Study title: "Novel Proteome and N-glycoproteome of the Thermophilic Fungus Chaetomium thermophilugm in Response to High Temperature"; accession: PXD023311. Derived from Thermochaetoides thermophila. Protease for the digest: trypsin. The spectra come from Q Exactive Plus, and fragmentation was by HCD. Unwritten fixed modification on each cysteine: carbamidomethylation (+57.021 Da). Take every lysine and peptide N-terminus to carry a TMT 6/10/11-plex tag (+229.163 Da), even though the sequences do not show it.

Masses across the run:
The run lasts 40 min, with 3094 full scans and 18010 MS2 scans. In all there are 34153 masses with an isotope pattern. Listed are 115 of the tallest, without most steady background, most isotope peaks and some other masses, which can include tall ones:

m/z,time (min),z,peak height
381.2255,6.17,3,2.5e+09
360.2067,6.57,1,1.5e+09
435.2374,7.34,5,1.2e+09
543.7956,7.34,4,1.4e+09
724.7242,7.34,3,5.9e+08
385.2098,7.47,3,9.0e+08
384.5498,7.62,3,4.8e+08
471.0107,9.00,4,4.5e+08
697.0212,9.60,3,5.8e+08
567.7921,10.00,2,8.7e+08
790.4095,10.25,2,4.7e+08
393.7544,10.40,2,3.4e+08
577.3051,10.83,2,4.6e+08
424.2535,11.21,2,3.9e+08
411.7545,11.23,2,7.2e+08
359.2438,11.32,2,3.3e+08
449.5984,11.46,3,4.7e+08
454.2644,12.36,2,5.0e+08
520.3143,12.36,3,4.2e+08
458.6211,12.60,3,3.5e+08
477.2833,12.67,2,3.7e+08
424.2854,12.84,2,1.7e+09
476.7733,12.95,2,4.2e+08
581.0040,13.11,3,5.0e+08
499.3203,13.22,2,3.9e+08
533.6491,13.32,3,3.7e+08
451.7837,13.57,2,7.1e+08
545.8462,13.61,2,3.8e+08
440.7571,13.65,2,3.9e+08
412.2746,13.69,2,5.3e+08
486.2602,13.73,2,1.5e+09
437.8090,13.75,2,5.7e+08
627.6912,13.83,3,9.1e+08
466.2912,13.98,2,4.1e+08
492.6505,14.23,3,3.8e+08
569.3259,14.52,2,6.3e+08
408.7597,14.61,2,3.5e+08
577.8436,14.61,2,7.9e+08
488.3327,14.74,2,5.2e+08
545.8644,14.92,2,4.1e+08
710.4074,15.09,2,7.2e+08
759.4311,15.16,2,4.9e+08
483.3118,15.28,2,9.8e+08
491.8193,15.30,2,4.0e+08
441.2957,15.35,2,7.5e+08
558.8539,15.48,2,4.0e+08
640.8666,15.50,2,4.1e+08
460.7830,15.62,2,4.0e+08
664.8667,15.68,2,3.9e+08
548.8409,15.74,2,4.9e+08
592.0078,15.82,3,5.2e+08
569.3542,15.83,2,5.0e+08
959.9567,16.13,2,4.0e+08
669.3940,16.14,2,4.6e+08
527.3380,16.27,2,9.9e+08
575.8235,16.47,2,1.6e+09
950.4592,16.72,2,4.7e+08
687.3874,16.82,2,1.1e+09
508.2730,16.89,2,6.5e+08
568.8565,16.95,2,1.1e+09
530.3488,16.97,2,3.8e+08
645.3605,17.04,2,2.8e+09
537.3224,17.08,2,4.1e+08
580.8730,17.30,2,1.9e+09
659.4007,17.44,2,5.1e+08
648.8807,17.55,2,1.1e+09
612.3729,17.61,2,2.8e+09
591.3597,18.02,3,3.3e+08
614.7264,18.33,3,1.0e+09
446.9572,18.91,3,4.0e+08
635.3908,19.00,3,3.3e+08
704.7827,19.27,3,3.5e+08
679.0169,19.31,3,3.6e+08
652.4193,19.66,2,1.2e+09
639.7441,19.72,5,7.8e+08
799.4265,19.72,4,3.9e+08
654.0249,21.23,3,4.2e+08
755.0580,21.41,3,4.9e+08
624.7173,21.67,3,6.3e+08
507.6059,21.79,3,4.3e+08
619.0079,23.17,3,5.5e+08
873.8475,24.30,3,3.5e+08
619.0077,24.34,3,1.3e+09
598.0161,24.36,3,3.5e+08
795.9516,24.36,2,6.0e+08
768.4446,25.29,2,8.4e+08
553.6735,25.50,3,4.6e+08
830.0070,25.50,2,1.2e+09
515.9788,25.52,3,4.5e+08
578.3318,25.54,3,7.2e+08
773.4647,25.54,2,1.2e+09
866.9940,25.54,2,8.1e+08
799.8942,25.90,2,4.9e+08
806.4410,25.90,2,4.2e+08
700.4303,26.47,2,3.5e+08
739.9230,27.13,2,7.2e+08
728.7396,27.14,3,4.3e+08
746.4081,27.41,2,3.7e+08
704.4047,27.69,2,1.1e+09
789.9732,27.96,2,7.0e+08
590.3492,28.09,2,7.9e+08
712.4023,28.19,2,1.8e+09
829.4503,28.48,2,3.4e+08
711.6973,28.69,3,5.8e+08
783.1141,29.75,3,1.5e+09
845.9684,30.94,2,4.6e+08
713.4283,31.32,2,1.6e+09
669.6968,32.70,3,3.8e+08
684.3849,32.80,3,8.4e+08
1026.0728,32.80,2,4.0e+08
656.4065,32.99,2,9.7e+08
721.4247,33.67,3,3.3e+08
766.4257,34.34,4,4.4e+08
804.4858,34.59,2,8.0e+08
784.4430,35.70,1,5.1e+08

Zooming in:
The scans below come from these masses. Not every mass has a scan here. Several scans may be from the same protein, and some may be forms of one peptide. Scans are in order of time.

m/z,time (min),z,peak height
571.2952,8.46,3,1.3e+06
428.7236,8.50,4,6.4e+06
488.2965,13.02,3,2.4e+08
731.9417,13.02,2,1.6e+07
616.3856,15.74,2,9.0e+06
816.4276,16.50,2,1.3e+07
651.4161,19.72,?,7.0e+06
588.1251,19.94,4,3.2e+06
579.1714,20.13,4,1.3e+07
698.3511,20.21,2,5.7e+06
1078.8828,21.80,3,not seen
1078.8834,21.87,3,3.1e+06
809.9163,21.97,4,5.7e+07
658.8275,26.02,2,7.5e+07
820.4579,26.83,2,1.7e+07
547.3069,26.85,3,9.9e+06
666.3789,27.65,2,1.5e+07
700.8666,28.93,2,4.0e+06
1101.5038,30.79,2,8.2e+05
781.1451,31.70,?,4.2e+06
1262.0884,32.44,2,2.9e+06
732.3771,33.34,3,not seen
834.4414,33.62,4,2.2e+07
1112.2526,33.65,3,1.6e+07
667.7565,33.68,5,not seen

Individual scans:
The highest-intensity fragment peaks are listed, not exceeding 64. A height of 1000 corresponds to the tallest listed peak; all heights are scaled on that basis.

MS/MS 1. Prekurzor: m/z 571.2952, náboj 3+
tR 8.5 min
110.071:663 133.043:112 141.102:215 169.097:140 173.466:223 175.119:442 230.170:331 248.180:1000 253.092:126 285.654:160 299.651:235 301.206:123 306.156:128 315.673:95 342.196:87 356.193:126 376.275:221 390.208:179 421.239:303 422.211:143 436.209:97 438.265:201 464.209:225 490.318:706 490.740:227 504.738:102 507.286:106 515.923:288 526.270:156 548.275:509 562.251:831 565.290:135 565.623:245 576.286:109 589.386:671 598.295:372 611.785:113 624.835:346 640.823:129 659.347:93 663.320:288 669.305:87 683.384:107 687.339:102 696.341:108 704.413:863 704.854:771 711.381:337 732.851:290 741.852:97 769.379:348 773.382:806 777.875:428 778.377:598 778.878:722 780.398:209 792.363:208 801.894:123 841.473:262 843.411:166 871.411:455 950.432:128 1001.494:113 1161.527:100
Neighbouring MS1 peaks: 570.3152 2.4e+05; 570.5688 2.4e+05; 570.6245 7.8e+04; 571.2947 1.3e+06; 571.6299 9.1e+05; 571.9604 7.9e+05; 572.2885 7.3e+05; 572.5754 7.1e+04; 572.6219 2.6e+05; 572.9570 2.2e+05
Peptide matches:
1. AHCLCHDVNK (confident, 99%)
Peak labels:
y1 376.275
y2 490.318
y3 589.386
y4 704.413
y5 841.473
y5++ 421.239
y6 1001.494
b1 301.206
b2 438.265
b3 598.295
b3++ 299.651
b4 711.381
b4++ 356.193
b5 871.411
b5++ 436.209
b6++ 504.738
b7++ 562.251
b8++ 611.785
a4 683.384
a5 843.411
precursor-H2O+++ 565.290
precursor-NH3+++ 565.623
immonium H 110.071
immonium C(cam) 133.043
tag ion 230.170

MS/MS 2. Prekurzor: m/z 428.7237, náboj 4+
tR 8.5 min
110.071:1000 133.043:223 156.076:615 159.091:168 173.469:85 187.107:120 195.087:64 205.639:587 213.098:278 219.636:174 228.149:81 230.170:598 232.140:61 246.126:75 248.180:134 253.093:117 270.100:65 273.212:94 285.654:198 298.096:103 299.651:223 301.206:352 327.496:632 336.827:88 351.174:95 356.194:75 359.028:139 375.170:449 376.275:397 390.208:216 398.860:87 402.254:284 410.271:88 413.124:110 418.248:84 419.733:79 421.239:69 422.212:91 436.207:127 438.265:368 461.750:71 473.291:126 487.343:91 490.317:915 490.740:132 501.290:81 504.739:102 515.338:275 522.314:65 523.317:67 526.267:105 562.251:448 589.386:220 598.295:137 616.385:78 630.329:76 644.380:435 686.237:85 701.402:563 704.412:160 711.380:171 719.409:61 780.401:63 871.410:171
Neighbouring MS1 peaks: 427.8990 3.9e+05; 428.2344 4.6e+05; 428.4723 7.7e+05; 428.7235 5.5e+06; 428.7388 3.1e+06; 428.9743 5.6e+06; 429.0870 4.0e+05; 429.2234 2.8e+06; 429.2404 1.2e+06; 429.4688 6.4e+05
The same neutral mass as scan 1, at another charge and at about the same time. Recurring here: scan 1's b5++, b6++, b7++, y1, y2, y3, y4 and y5++.
Peptide matches:
1. AHCLCHDVNK (confident, 99%)
Peak labels:
y1 376.275
y2 490.317
y3 589.386
y4 704.412
y5++ 421.239
b1 301.206
b2 438.265
b2++ 219.636
b3 598.295
b3++ 299.651
b4 711.380
b4++ 356.194
b5 871.410
b5++ 436.207
b6++ 504.739
b6+++ 336.827
b7++ 562.251
b7+++ 375.170
y2-NH3 473.291
a1 273.212
a2 410.271
HD internal 253.093
HC-CO internal 270.100
HC internal 298.096
CHD internal 413.124
immonium H 110.071
immonium C(cam) 133.043
tag ion 230.170

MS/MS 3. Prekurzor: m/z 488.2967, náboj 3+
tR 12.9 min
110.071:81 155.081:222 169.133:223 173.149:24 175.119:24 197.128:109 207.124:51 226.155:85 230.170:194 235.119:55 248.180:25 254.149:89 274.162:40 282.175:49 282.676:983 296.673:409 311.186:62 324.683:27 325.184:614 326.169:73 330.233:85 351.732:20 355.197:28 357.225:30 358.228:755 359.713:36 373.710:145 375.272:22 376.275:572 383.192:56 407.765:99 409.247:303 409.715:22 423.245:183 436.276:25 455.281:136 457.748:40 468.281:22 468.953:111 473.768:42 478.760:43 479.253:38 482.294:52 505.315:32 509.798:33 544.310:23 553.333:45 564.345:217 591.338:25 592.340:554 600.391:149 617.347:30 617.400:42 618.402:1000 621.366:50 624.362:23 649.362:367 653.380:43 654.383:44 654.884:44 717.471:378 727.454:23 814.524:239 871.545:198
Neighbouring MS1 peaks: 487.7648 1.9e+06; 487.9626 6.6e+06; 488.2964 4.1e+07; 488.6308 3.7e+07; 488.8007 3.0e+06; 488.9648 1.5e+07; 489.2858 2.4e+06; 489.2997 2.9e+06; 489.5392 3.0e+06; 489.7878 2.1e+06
Peptide matches:
1. QPHGPVELK (confident, 99%)
Peak labels:
y1 376.275
y3 618.402
y4 717.471
y5 814.524
y5++ 407.765
y6 871.545
y6++ 436.276
y8++ 553.333
b1 358.228
b2 455.281
b3 592.340
b3++ 296.673
b4 649.362
b4++ 325.184
b5++ 373.710
b6++ 423.245
b8++ 544.310
y3-H2O 600.391
b7-H2O++ 478.760
b7-NH3++ 479.253
a1 330.233
a3 564.345
a4 621.366
precursor-H2O+++ 482.294
GP internal 155.081
PV-CO internal 169.133
PV internal 197.128
PH-CO internal 207.124
PH internal 235.119
GPV internal 254.149
PVE internal 326.169
GPVE internal 383.192
immonium H 110.071
tag ion 230.170

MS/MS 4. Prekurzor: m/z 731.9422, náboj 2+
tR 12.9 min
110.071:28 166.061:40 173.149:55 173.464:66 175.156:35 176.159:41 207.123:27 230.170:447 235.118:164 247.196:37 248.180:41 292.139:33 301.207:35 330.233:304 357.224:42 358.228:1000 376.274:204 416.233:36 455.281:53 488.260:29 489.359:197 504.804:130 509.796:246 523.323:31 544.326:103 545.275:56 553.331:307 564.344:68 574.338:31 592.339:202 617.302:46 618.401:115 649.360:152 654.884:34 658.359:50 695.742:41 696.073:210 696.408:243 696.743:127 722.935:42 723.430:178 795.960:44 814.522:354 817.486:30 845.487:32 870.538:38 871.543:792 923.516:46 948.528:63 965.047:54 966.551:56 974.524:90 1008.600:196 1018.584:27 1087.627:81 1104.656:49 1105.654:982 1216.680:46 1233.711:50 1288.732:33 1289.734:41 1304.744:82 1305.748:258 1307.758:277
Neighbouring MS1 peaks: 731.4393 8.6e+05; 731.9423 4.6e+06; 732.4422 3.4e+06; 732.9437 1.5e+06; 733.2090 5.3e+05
The same neutral mass as scan 3, in a different charge state and at about the same time. The peaks in common include that scan's b2, b3, b4, y1, y3, y5, y6 and y8++.
Peptide matches:
1. QPHGPVELK (confident, 99%)
Peak labels:
y1 376.274
y2 489.359
y3 618.401
y5 814.522
y6 871.543
y7 1008.600
y7++ 504.804
y8 1105.654
y8++ 553.331
b1 358.228
b2 455.281
b3 592.339
b4 649.360
b6 845.487
b7 974.524
y8-H2O++ 544.326
a1 330.233
a3 564.344
a6 817.486
precursor-H2O++ 722.935
precursor-NH3++ 723.430
PH-CO internal 207.123
PH internal 235.118
PHG internal 292.139
PHGPV internal 488.260
PHGPVE internal 617.302
immonium H 110.071
tag ion 230.170

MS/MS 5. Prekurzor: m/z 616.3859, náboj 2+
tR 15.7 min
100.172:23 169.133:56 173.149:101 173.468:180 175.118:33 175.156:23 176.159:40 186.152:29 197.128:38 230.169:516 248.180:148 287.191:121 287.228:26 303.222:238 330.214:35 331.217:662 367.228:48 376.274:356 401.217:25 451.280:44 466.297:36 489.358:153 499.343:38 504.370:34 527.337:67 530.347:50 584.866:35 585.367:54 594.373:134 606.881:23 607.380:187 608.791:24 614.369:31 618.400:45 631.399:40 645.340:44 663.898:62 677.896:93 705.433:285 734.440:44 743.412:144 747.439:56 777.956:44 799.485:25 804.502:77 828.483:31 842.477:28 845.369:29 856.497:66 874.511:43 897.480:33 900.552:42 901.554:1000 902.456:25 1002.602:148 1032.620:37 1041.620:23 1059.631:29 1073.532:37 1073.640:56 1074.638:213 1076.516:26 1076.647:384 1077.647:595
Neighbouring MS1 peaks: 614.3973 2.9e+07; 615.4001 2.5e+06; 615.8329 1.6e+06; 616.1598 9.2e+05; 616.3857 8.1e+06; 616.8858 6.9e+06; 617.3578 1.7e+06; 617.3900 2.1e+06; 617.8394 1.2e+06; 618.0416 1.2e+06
Peptide matches:
1. TPVSEIK (confident, 99%)
Peak labels:
y1 376.274
y2 489.358
y3 618.400
y4 705.433
y5 804.502
y6 901.554
y6++ 451.280
b1 331.217
b3 527.337
b4 614.369
b5 743.412
b6 856.497
a1 303.222
a3 499.343
precursor-H2O++ 607.380
PV-CO internal 169.133
PV internal 197.128
tag ion 230.169

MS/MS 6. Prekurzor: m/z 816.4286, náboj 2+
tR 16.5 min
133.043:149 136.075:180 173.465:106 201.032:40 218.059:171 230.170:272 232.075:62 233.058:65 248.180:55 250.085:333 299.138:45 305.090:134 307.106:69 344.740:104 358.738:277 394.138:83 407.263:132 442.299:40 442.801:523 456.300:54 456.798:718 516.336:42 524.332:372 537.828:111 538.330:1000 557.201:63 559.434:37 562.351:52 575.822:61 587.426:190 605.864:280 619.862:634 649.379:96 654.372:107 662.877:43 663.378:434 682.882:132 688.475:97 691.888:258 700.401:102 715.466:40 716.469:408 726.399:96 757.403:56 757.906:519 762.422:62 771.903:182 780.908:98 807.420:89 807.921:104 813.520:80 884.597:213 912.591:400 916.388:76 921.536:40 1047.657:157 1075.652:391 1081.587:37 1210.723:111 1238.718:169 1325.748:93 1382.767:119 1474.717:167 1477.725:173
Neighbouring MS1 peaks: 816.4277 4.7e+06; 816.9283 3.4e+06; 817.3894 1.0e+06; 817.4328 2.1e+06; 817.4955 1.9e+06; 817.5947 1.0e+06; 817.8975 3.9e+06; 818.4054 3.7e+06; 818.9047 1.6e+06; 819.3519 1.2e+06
Peptide matches:
1. KEPVYYSGCA (confident, 99%)
Peak labels:
y2 250.085
y3 307.106
y4 394.138
y5 557.201
y8 916.388
b1 587.426
b2 716.469
b3 813.520
b4 912.591
b5 1075.652
b5++ 538.330
b6 1238.718
b6++ 619.862
b7 1325.748
b7++ 663.378
b8 1382.767
b8++ 691.888
b9++ 771.903
y2-H2O 232.075
b7-H2O++ 654.372
b8-H2O++ 682.882
a1 559.434
a2 688.475
a4 884.597
a5 1047.657
a6 1210.723
precursor-H2O++ 807.420
precursor-NH3++ 807.921
GC internal 218.059
SGC internal 305.090
immonium C(cam) 133.043
immonium Y 136.075
tag ion 230.170

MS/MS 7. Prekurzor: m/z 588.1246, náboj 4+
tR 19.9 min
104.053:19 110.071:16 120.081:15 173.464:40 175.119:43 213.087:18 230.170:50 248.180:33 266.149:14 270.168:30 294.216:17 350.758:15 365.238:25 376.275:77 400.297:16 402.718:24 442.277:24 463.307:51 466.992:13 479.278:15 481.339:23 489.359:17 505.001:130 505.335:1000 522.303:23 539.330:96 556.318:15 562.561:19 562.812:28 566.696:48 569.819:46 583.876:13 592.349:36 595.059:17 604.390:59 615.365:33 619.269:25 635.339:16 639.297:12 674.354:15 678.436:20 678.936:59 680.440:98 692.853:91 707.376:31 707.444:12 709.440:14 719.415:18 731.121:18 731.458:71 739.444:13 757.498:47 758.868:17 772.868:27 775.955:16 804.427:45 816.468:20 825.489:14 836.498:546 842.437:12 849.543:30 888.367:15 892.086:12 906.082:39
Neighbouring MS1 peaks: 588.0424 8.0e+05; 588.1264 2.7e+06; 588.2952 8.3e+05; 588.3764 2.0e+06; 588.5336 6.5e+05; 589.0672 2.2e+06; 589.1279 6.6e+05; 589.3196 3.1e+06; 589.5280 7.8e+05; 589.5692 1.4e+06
Peptide matches:
1. KIVLKEDPSLPPAVR (confident, 99%)
Peak labels:
y1 175.119
y4 442.277
y5 539.330
y5++ 270.168
y7 739.444
y8 836.498
y11++ 719.415
y12++ 775.955
y13++ 825.489
b1++ 294.216
b2++ 350.758
b3++ 400.297
b6+++ 466.992
b7++ 757.498
b7+++ 505.335
b9++ 849.543
b9+++ 566.696
b10++ 906.082
b10+++ 604.390
y5-NH3 522.303
DP internal 213.087
PPA internal 266.149
tag ion 230.170

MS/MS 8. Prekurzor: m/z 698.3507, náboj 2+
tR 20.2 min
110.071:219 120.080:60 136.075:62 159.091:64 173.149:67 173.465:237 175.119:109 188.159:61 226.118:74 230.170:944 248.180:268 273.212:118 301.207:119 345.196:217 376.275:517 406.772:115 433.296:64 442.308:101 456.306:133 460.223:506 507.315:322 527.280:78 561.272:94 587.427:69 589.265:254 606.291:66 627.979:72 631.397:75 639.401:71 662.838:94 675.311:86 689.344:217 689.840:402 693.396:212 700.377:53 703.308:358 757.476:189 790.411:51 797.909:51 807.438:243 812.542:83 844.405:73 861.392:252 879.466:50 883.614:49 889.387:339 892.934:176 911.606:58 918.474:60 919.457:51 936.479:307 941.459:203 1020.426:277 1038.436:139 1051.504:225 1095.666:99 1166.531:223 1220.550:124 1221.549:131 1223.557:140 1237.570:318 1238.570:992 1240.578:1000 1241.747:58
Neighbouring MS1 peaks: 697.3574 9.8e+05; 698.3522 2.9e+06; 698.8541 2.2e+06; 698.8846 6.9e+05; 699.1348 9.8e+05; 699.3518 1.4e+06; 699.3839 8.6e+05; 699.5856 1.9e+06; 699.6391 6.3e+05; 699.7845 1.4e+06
Peptide matches:
1. DDENWMK (confident, 99%)
Peak labels:
y1 376.275
y2 507.315
y3 693.396
y4 807.438
y5 936.479
y6 1051.504
b1 345.196
b2 460.223
b3 589.265
b4 703.308
b5 889.387
b6 1020.426
y4-NH3 790.411
y5-H2O 918.474
y5-NH3 919.457
a3 561.272
a4 675.311
a5 861.392
precursor-H2O++ 689.344
precursor-NH3++ 689.840
immonium W 159.091
tag ion 230.170

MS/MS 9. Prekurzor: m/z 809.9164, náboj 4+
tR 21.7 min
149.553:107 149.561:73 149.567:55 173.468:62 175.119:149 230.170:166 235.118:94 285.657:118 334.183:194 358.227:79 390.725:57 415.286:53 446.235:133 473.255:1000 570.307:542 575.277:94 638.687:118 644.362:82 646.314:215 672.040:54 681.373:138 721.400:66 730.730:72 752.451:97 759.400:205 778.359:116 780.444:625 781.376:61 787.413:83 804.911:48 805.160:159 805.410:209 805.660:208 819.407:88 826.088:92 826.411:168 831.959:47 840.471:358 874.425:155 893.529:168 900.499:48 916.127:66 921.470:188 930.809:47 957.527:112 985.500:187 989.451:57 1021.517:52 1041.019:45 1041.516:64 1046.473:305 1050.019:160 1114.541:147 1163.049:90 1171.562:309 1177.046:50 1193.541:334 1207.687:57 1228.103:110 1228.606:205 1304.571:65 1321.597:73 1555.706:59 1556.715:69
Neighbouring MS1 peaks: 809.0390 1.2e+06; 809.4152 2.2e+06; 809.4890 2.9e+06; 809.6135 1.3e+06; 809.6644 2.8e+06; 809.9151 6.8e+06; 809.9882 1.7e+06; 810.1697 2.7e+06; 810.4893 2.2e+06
Peptide matches:
1. QDPPILNEEGKPHQFGDDIAEAAER selected as M+2 (confident, 99%)
Peak labels:
y1 175.119
y4 446.235
y5 575.277
y6 646.314
y7 759.400
y8 874.425
y9 989.451
y10 1046.473
y11 1193.541
y12 1321.597
y14 1555.706
y14++ 778.359
y16++ 985.500
y17++ 1050.019
y18++ 1114.541
y19++ 1171.562
y19+++ 781.376
y20++ 1228.103
y23+++ 921.470
b1 358.227
b2 473.255
b3 570.307
b5 780.444
b6 893.529
b11++ 840.471
b13++ 957.527
b13+++ 638.687
b14+++ 681.373
b18+++ 826.088
y12-NH3 1304.571
y17-H2O++ 1041.019
y19-NH3++ 1163.049
b11-NH3++ 831.959
a5 752.451
precursor-H2O++++ 804.911
precursor-NH3++++ 805.160
PH internal 235.118
GK internal 415.286
tag ion 230.170
precursor-NH3++++ isotope 805.410
precursor-NH3++++ 2nd isotope 805.660
y17-H2O++ isotope 1041.516
y20++ isotope 1228.606
y14 isotope 1556.715

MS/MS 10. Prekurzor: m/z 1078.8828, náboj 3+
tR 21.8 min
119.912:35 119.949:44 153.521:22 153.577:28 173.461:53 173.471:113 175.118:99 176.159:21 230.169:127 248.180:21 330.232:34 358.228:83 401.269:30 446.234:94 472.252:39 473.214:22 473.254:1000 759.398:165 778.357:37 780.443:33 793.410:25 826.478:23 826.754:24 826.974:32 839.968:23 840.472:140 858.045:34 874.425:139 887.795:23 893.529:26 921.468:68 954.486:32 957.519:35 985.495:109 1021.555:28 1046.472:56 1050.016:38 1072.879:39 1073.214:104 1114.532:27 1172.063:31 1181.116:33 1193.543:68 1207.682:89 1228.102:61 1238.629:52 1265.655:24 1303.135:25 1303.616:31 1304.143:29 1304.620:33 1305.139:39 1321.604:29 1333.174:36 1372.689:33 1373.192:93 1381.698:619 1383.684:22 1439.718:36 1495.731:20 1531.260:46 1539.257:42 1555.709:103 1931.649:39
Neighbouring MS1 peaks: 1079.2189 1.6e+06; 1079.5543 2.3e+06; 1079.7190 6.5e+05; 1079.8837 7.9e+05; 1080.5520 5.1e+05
Peptide matches:
1. QDPPILNEEGKPHQFGDDIAEAAER (confident, 99%)
Peak labels:
y1 175.118
y4 446.234
y7 759.398
y8 874.425
y10 1046.472
y11 1193.543
y12 1321.604
y14 1555.709
y14++ 778.357
y16++ 985.495
y17++ 1050.016
y18++ 1114.532
y20++ 1228.102
y22++ 1333.174
y23++ 1381.698
y23+++ 921.468
b1 358.228
b2 473.254
b5 780.443
b6 893.529
b9 1265.655
b11++ 840.472
b13++ 957.519
b14++ 1021.555
b17++ 1181.116
b18++ 1238.629
y23-H2O++ 1372.689
y23-NH3++ 1373.192
a1 330.232
precursor-H2O+++ 1072.879
precursor-NH3+++ 1073.214
tag ion 230.169

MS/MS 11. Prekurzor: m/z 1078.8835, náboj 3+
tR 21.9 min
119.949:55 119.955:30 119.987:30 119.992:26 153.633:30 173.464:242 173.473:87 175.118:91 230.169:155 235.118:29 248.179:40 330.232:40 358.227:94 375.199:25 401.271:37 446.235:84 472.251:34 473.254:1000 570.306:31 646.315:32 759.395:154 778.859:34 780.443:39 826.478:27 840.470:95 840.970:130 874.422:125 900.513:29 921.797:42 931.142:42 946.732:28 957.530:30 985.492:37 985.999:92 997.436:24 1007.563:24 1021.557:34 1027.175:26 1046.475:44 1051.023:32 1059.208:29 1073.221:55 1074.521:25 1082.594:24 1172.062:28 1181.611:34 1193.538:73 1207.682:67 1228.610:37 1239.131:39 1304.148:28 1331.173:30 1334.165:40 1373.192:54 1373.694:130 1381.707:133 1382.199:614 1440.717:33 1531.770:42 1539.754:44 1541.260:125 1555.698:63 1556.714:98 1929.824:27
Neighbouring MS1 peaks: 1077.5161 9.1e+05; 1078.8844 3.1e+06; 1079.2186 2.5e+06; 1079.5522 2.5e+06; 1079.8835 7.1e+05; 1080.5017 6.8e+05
Same precursor as scan 10 and at about the same time. Recurring here: scan 10's y4, y7, y8, y10, y11, y14, y16++ and y23++.
Peptide matches:
1. QDPPILNEEGKPHQFGDDIAEAAER (confident, 99%)
Peak labels:
y1 175.118
y3 375.199
y4 446.235
y6 646.315
y7 759.395
y8 874.422
y10 1046.475
y11 1193.538
y14 1555.698
y16++ 985.492
y23++ 1381.707
b1 358.227
b2 473.254
b3 570.306
b5 780.443
b7 1007.563
b11++ 840.470
b13++ 957.530
b14++ 1021.557
y23-NH3++ 1373.192
a1 330.232
precursor-NH3+++ 1073.221
PH internal 235.118
tag ion 230.169
b11++ isotope 840.970
y23-NH3++ isotope 1373.694
y14 isotope 1556.714

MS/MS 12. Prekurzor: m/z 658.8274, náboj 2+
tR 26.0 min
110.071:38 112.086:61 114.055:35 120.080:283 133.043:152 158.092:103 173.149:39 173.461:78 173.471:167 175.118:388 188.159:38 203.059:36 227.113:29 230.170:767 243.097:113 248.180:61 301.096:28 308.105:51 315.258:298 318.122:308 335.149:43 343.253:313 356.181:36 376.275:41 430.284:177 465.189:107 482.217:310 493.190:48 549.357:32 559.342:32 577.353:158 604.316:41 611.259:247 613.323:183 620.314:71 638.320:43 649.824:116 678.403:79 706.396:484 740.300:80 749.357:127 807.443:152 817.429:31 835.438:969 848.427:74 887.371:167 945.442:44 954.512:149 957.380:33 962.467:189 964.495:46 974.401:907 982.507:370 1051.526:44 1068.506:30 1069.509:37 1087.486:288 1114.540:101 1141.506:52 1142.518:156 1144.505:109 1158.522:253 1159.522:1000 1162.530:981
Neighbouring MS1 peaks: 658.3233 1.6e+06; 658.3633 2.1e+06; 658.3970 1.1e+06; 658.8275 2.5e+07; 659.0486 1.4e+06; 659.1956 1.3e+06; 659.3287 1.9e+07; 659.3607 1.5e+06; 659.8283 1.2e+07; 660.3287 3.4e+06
Peptide matches:
1. ISFEEFCR (confident, 99%)
Peak labels:
y1 175.118
y2 335.149
y3 482.217
y4 611.259
y5 740.300
y6 887.371
y7 974.401
b1 343.253
b2 430.284
b3 577.353
b4 706.396
b5 835.438
b6 982.507
y1-NH3 158.092
y2-NH3 318.122
y3-NH3 465.189
y7-NH3 957.380
b3-H2O 559.342
b5-H2O 817.429
b6-H2O 964.495
a1 315.258
a3 549.357
a4 678.403
a5 807.443
a6 954.512
precursor-H2O++ 649.824
FC internal 308.105
SFEE internal 493.190
immonium R-NH3 112.086
immonium F 120.080
immonium C(cam) 133.043
tag ion 230.170

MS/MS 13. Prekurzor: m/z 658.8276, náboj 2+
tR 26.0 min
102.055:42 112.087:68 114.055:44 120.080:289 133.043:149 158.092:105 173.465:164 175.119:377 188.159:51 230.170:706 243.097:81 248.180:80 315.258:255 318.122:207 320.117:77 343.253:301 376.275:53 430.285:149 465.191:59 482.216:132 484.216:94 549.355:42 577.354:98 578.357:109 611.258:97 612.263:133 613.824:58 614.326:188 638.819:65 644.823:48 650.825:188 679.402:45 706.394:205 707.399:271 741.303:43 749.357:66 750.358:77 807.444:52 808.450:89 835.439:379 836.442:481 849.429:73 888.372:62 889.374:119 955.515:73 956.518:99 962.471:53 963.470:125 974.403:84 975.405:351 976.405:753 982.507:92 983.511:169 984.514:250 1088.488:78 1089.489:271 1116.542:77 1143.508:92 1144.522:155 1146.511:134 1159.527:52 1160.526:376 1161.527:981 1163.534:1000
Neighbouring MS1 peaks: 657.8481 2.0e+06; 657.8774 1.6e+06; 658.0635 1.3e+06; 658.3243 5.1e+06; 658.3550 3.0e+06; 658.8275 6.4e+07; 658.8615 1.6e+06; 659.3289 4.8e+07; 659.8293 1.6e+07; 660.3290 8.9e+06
The same precursor as scan 12 and at about the same time. The peaks in common include that scan's b3, b4, b5, b6, y1, y3, y4 and y7.
Peptide matches:
1. ISFEEFCR (confident, 99%)
Peak labels:
y1 175.119
y3 482.216
y4 611.258
y7 974.403
b1 343.253
b2 430.285
b3 577.354
b4 706.394
b5 835.439
b6 982.507
y1-NH3 158.092
y2-NH3 318.122
y3-NH3 465.191
a1 315.258
a3 549.355
a5 807.444
immonium E 102.055
immonium R-NH3 112.087
immonium F 120.080
immonium C(cam) 133.043
tag ion 230.170

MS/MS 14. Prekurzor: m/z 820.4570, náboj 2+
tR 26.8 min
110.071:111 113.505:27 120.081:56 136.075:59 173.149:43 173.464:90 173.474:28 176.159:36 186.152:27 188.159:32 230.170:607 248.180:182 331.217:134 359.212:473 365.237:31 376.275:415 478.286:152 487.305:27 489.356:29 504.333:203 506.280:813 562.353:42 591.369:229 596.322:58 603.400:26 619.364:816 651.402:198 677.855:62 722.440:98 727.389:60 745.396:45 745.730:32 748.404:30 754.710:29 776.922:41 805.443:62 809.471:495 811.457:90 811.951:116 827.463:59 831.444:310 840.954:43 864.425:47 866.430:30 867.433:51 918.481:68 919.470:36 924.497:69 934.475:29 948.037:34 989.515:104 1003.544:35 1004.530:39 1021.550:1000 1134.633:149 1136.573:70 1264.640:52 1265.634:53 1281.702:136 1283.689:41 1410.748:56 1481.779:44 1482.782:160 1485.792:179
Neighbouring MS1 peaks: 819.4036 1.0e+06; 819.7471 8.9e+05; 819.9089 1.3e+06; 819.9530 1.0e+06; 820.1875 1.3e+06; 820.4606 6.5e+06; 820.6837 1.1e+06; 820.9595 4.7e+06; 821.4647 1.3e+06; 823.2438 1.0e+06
Peptide matches:
1. EFLPDSAFQK (confident, 99%)
Peak labels:
y1 376.275
y2 504.333
y3 651.402
y4 722.440
y5 809.471
y6 924.497
y7 1021.550
y8 1134.633
y9 1281.702
b1 359.212
b2 506.280
b3 619.364
b5 831.444
b6 918.481
b7 989.515
b8 1136.573
b9 1264.640
y2-NH3 487.305
y7-H2O 1003.544
y7-NH3 1004.530
a1 331.217
a2 478.286
a3 591.369
precursor-H2O++ 811.457
precursor-NH3++ 811.951
immonium F 120.081
tag ion 230.170
b9 isotope 1265.634

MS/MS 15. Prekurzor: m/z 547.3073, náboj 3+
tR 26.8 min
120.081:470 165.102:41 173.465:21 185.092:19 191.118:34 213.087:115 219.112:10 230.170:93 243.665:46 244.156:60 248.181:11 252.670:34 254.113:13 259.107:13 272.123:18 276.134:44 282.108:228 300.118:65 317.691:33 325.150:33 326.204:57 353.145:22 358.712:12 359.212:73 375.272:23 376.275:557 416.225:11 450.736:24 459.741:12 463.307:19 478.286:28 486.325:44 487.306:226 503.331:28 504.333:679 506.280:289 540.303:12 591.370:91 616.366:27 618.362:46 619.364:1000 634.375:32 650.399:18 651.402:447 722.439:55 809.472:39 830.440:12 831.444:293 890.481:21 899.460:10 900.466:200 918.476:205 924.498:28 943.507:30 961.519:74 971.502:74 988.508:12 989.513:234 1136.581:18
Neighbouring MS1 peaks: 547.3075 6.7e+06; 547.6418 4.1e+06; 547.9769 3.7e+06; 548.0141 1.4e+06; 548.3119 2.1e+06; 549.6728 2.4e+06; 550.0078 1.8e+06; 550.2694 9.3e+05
The same neutral mass as scan 14, in a different charge state and at about the same time. The peaks in common include that scan's b7, b8, y1, y2, y3, y4, y5 and y6.
Peptide matches:
1. EFLPDSAFQK (confident, 99%)
Peak labels:
y1 376.275
y2 504.333
y2++ 252.670
y3 651.402
y3++ 326.204
y4 722.439
y5 809.472
y6 924.498
b1 359.212
b2 506.280
b3 619.364
b5 831.444
b6 918.476
b7 989.513
b8 1136.581
y2-H2O 486.325
y2-NH3 487.306
y2-NH3++ 244.156
y3-NH3 634.375
y3-NH3++ 317.691
b6-H2O 900.466
b7-H2O 971.502
a2 478.286
a3 591.370
a6 890.481
a7 961.519
PD-CO internal 185.092
AF-CO internal 191.118
PD internal 213.087
AF internal 219.112
FQ internal 276.134
PDS-H2O internal 282.108
PDS internal 300.118
immonium F 120.081
tag ion 230.170

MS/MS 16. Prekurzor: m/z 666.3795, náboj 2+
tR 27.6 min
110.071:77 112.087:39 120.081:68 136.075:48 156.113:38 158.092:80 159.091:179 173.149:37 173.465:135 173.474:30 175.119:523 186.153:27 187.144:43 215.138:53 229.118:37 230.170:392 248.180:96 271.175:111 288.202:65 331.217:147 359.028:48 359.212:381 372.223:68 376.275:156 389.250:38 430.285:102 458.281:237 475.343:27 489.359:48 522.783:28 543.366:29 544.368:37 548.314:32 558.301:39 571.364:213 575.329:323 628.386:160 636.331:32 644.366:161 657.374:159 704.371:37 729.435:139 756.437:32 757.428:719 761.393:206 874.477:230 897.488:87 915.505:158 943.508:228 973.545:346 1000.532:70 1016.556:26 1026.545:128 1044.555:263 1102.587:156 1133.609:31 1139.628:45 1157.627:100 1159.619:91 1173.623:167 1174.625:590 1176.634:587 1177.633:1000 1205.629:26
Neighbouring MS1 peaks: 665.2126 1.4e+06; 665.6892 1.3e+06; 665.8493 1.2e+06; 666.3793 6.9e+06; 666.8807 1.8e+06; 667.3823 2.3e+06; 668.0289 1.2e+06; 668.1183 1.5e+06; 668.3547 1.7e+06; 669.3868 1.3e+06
Peptide matches:
1. EVLGEWTLR (confident, 99%)
Peak labels:
y1 175.119
y2 288.202
y3 389.250
y4 575.329
y5 704.371
y6 761.393
y7 874.477
y8 973.545
b1 359.212
b2 458.281
b3 571.364
b4 628.386
b5 757.428
b6 943.508
b7 1044.555
y1-NH3 158.092
y2-NH3 271.175
y3-NH3 372.223
y4-NH3 558.301
b7-H2O 1026.545
b8-H2O 1139.628
a1 331.217
a2 430.285
a3 543.366
a5 729.435
a7 1016.556
precursor-H2O++ 657.374
TL-CO internal 187.144
TL internal 215.138
immonium R-NH3 112.087
immonium W 159.091
tag ion 230.170

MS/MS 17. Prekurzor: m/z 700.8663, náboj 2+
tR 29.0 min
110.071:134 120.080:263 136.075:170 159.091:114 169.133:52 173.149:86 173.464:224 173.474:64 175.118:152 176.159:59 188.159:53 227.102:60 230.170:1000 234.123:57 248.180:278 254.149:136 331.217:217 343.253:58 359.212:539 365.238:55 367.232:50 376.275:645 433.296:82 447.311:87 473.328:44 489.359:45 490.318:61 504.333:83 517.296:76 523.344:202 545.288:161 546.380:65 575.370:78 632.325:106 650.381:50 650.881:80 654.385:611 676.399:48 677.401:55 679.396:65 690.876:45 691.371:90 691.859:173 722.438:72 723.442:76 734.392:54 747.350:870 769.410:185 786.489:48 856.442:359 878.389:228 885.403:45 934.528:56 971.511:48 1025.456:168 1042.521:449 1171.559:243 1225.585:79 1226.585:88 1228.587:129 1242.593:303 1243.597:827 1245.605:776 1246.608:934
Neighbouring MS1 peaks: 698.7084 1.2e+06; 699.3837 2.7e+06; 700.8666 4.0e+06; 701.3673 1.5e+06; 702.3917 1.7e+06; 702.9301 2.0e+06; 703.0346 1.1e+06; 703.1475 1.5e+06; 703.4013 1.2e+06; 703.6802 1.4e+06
Peptide matches:
1. EWSDMFK (confident, 99%)
Peak labels:
y1 376.275
y2 523.344
y3 654.385
y4 769.410
y5 856.442
y6 1042.521
b1 359.212
b2 545.288
b3 632.325
b4 747.350
b5 878.389
b6 1025.456
a1 331.217
a2 517.296
precursor-H2O++ 691.859
immonium F 120.080
immonium W 159.091
tag ion 230.170

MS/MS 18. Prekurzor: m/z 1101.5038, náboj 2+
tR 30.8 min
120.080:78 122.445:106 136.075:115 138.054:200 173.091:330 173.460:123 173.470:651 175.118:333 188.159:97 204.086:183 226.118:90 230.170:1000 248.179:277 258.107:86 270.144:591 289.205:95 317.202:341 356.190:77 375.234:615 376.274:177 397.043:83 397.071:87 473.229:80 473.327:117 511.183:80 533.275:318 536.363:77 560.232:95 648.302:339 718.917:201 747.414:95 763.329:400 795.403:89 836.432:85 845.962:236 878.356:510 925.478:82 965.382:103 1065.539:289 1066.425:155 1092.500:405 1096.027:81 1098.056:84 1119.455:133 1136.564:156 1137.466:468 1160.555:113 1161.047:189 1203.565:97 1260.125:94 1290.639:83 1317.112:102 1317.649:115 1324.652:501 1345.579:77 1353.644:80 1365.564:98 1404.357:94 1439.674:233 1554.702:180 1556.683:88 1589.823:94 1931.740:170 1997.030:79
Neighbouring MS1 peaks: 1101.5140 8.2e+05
Peptide matches:
1. STDDDDSTAPMSLFDLSR (confident, 99%)
Peak labels:
y1 175.118
y3 375.234
y9 1065.539
y10 1136.564
y12 1324.652
y13 1439.674
y14 1554.702
b1 317.202
b3 533.275
b4 648.302
b5 763.329
b6 878.356
b7 965.382
b8 1066.425
b9 1137.466
b11 1365.564
y4-NH3 473.229
b9-H2O 1119.455
a1 289.205
precursor-H2O++ 1092.500
TA internal 173.091
TAP internal 270.144
immonium F 120.080
tag ion 230.170

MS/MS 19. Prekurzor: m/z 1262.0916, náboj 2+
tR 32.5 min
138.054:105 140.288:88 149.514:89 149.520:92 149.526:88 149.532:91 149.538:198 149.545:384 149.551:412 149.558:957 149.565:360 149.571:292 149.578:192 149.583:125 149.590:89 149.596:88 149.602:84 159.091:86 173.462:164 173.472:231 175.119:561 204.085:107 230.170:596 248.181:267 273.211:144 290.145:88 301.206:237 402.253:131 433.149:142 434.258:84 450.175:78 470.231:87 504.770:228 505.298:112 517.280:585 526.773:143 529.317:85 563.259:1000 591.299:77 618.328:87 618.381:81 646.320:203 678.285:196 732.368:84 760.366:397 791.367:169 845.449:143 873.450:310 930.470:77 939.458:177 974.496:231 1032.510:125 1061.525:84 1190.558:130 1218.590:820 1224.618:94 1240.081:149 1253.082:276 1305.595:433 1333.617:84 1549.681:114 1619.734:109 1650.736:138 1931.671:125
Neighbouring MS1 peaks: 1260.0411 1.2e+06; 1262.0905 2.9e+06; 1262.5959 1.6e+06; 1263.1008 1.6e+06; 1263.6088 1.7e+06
Peptide matches:
1. ATDENLTSEDWGAIIDICDR (confident, 99%)
Peak labels:
y1 175.119
y2 290.145
y3 450.175
y4 563.259
y5 678.285
y6 791.367
y9 1032.510
y10 1218.590
y11 1333.617
y13 1549.681
y14 1650.736
b1 301.206
b2 402.253
b3 517.280
b4 646.320
b5 760.366
b6 873.450
b7 974.496
b8 1061.525
b10 1305.595
b13 1619.734
y3-NH3 433.149
a1 273.211
a4 618.328
a5 732.368
a6 845.449
precursor-H2O++ 1253.082
immonium W 159.091
tag ion 230.170

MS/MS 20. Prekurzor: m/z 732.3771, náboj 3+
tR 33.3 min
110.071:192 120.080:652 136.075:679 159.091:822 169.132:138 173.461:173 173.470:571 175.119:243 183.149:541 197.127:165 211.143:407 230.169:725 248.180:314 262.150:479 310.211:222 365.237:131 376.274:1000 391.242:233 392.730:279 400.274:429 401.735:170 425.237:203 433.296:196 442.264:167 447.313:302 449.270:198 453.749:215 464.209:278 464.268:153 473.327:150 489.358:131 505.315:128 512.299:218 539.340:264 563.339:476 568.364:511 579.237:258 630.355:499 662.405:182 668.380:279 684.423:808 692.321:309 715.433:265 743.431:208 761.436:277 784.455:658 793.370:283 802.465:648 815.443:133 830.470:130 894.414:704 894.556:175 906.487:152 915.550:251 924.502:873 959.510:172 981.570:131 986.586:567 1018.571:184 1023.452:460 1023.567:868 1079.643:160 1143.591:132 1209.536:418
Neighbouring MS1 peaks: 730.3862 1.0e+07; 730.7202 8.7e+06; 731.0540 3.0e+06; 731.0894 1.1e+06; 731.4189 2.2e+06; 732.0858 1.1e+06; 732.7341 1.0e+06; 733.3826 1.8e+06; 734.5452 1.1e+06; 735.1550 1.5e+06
Peptide matches:
1. AVPAFSLAWETTIDSDSR (confident, 99%)
Peak labels:
y1 175.119
y2 262.150
y4 464.209
y5 579.237
y6 692.321
y7 793.370
y8 894.414
y9 1023.452
y10 1209.536
b2 400.274
b4 568.364
b5 715.433
b6 802.465
b7 915.550
b8 986.586
b6-H2O 784.455
immonium F 120.080
immonium W 159.091
tag ion 230.169

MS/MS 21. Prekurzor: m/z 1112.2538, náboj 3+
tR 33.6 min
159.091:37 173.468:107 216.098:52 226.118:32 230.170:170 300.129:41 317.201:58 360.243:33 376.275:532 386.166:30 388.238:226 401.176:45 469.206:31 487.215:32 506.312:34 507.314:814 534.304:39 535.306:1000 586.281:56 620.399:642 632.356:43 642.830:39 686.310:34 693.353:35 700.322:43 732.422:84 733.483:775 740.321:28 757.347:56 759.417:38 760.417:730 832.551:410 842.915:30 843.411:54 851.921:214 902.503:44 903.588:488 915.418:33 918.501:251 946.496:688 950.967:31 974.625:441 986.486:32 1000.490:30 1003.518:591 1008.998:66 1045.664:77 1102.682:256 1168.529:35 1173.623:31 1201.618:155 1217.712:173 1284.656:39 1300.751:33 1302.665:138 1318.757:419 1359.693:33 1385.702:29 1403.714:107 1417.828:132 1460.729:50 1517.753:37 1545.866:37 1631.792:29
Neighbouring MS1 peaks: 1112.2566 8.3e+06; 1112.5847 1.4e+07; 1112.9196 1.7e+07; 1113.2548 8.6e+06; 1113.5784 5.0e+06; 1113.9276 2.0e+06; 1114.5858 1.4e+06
Peptide matches:
1. SAFPQWGPTTTGGNASQVTDGAAAVLLMK (confident, 99%)
Peak labels:
y1 376.275
y2 507.314
y3 620.399
y4 733.483
y5 832.551
y6 903.588
y7 974.625
y8 1045.664
y9 1102.682
y10 1217.712
y11 1318.757
y12 1417.828
b1 317.201
b2 388.238
b3 535.306
b4 632.356
b5 760.417
b6 946.496
b7 1003.518
b9 1201.618
b10 1302.665
b11 1403.714
b12 1460.729
b13 1517.753
b14 1631.792
y11-H2O 1300.751
b7-NH3 986.486
b10-H2O 1284.656
b11-H2O 1385.702
a2 360.243
a5 732.422
a6 918.501
a9 1173.623
SQ internal 216.098
PQ internal 226.118
GGNA internal 300.129
NASQ internal 401.176
immonium W 159.091
tag ion 230.170

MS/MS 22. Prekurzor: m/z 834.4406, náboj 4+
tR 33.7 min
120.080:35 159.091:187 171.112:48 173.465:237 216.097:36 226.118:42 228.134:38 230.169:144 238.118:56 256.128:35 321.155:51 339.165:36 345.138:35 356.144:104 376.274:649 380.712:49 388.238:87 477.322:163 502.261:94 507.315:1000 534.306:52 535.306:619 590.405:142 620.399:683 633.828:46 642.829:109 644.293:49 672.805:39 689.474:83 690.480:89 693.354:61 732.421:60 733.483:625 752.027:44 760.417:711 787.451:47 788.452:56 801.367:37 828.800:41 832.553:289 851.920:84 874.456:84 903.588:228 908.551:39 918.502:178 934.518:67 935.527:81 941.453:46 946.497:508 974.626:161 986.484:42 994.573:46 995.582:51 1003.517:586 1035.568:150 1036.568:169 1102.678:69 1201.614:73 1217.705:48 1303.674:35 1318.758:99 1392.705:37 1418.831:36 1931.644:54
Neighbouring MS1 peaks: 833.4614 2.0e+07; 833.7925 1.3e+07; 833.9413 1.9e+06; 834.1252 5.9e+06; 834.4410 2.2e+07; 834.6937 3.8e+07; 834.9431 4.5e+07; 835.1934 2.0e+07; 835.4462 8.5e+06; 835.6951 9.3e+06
The same neutral mass as scan 21, at another charge and at about the same time. The peaks in common include scan 21's y3, y4, y5, y6, y7, y9, y10 and y11.
Peptide matches:
1. SAFPQWGPTTTGGNASQVTDGAAAVLLMK (confident, 99%)
Peak labels:
y1 376.274
y2 507.315
y3 620.399
y4 733.483
y5 832.553
y6 903.588
y7 974.626
y9 1102.678
y10 1217.705
y11 1318.758
b2 388.238
b3 535.306
b5 760.417
b6 946.497
b7 1003.517
b9 1201.614
b7-NH3 986.484
a5 732.421
a6 918.502
AV internal 171.112
SQ internal 216.097
PQ internal 226.118
QV internal 228.134
GPT-H2O internal 238.118
GPT internal 256.128
TDGA internal 345.138
immonium F 120.080
immonium W 159.091
tag ion 230.169

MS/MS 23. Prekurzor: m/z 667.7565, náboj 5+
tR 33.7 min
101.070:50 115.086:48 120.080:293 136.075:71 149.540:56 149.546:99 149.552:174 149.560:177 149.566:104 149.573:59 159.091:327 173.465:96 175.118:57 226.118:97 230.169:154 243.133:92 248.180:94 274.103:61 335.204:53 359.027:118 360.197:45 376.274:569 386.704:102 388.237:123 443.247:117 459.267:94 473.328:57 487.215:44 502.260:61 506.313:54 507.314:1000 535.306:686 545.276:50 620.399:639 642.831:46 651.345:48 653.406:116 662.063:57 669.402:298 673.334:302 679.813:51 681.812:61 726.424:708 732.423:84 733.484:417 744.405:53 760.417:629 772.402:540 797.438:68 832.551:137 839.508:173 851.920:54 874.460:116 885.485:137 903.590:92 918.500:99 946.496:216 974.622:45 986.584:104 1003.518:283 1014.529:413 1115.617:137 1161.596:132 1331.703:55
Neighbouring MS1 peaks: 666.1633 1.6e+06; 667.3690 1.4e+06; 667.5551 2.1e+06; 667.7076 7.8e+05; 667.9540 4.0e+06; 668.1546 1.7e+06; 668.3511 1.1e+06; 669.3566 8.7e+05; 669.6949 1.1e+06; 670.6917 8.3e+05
Same neutral mass as scan 21, in a different charge state and at about the same time. The peaks in common include that scan's b7, y1, y2, y3, y4, y5, y6 and y7.
Peptide matches:
1. SAFPQWGPTTTGGNASQVTDGAAAVLLMK (probable, 90%)
Peak labels:
y1 376.274
y2 507.314
y3 620.399
y4 733.484
y5 832.551
y6 903.590
y7 974.622
b2 388.237
b3 535.306
b5 760.417
b6 946.496
b7 1003.518
a5 732.423
a6 918.500
PQ internal 226.118
TDG internal 274.103
immonium Q 101.070
immonium F 120.080
immonium W 159.091
tag ion 230.169

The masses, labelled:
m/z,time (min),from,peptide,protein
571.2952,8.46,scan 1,AHCLCHDVNK,Uncharacterized protein (G0S8Z4)
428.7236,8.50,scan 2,AHCLCHDVNK,Uncharacterized protein (G0S8Z4)
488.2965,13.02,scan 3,QPHGPVELK,"Succinate dehydrogenase [ubiquinone] flavoprotein subunit, mitochondrial (G0SCP6)"
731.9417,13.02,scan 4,QPHGPVELK,"Succinate dehydrogenase [ubiquinone] flavoprotein subunit, mitochondrial (G0SCP6)"
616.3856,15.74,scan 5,TPVSEIK,Uncharacterized protein (G0S8Z4)
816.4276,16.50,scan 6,KEPVYYSGCA,Uncharacterized protein (G0SGJ6)
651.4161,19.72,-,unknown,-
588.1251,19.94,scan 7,KIVLKEDPSLPPAVR,asparagine--tRNA ligase (G0SHG6)
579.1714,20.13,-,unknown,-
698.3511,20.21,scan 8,DDENWMK,"Succinate dehydrogenase [ubiquinone] flavoprotein subunit, mitochondrial (G0SCP6)"
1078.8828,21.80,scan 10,QDPPILNEEGKPHQFGDDIAEAAER,asparagine--tRNA ligase (G0SHG6)
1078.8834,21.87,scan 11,QDPPILNEEGKPHQFGDDIAEAAER,asparagine--tRNA ligase (G0SHG6)
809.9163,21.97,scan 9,QDPPILNEEGKPHQFGDDIAEAAER selected as M+2,asparagine--tRNA ligase (G0SHG6)
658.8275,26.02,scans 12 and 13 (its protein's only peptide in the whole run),ISFEEFCR,Calcineurin subunit B (G0SGV6) (rests on one peptide)
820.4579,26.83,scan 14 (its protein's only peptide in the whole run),EFLPDSAFQK,Histone acetyltransferase type B catalytic subunit (G0SHF0) (rests on one peptide)
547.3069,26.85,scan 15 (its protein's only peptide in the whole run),EFLPDSAFQK,Histone acetyltransferase type B catalytic subunit (G0SHF0) (rests on one peptide)
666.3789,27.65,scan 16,EVLGEWTLR,Uncharacterized protein (G0SGJ6)
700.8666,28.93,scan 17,EWSDMFK,Class E vacuolar protein-sorting machinery protein HSE1 (G0SAH4)
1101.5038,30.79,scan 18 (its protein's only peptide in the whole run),STDDDDSTAPMSLFDLSR,Sec39 domain-containing protein (G0SG47) (rests on one peptide)
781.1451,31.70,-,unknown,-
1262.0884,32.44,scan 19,ATDENLTSEDWGAIIDICDR,Class E vacuolar protein-sorting machinery protein HSE1 (G0SAH4)
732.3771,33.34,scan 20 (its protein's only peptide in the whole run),AVPAFSLAWETTIDSDSR,"D-arabinono-1,4-lactone oxidase (G0S1N8) (rests on one peptide)"
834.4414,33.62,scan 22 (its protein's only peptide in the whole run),SAFPQWGPTTTGGNASQVTDGAAAVLLMK,3-ketoacyl-CoA thiolase-like protein (G0SG18) (rests on one peptide)
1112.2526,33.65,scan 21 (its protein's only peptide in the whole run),SAFPQWGPTTTGGNASQVTDGAAAVLLMK,3-ketoacyl-CoA thiolase-like protein (G0SG18) (rests on one peptide)
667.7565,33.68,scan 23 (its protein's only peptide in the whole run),SAFPQWGPTTTGGNASQVTDGAAAVLLMK,3-ketoacyl-CoA thiolase-like protein (G0SG18) (rests on one peptide)

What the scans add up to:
- Scans 1, 2 and 5: 2 peptides of Uncharacterized protein (CTHT_0043980, G0S8Z4, Chaetomium thermophilum). These scans cover residues 263-272 and 313-319 of its 705 residues.
- Scans 3, 4 and 8: 2 peptides of Succinate dehydrogenase [ubiquinone] flavoprotein subunit, mitochondrial (CTHT_0057970, G0SCP6, Chaetomium thermophilum). These scans cover residues 603-609 and 617-625 of its 649 residues.
- Scans 6 and 16: 2 peptides of Uncharacterized protein (CTHT_0066560, G0SGJ6, Chaetomium thermophilum). These scans cover residues 20-28 and 313-322 of its 322 residues.
- Scans 7, 9, 10 and 11: 2 peptides of asparagine--tRNA ligase (CTHT_0069950, G0SHG6, Chaetomium thermophilum). These scans cover residues 125-139 and 440-464 of its 587 residues.
- Scans 17 and 19: 2 peptides of Class E vacuolar protein-sorting machinery protein HSE1 (CTHT_0042300, G0SAH4, Chaetomium thermophilum). These scans cover residues 17-36 and 117-123 of its 696 residues.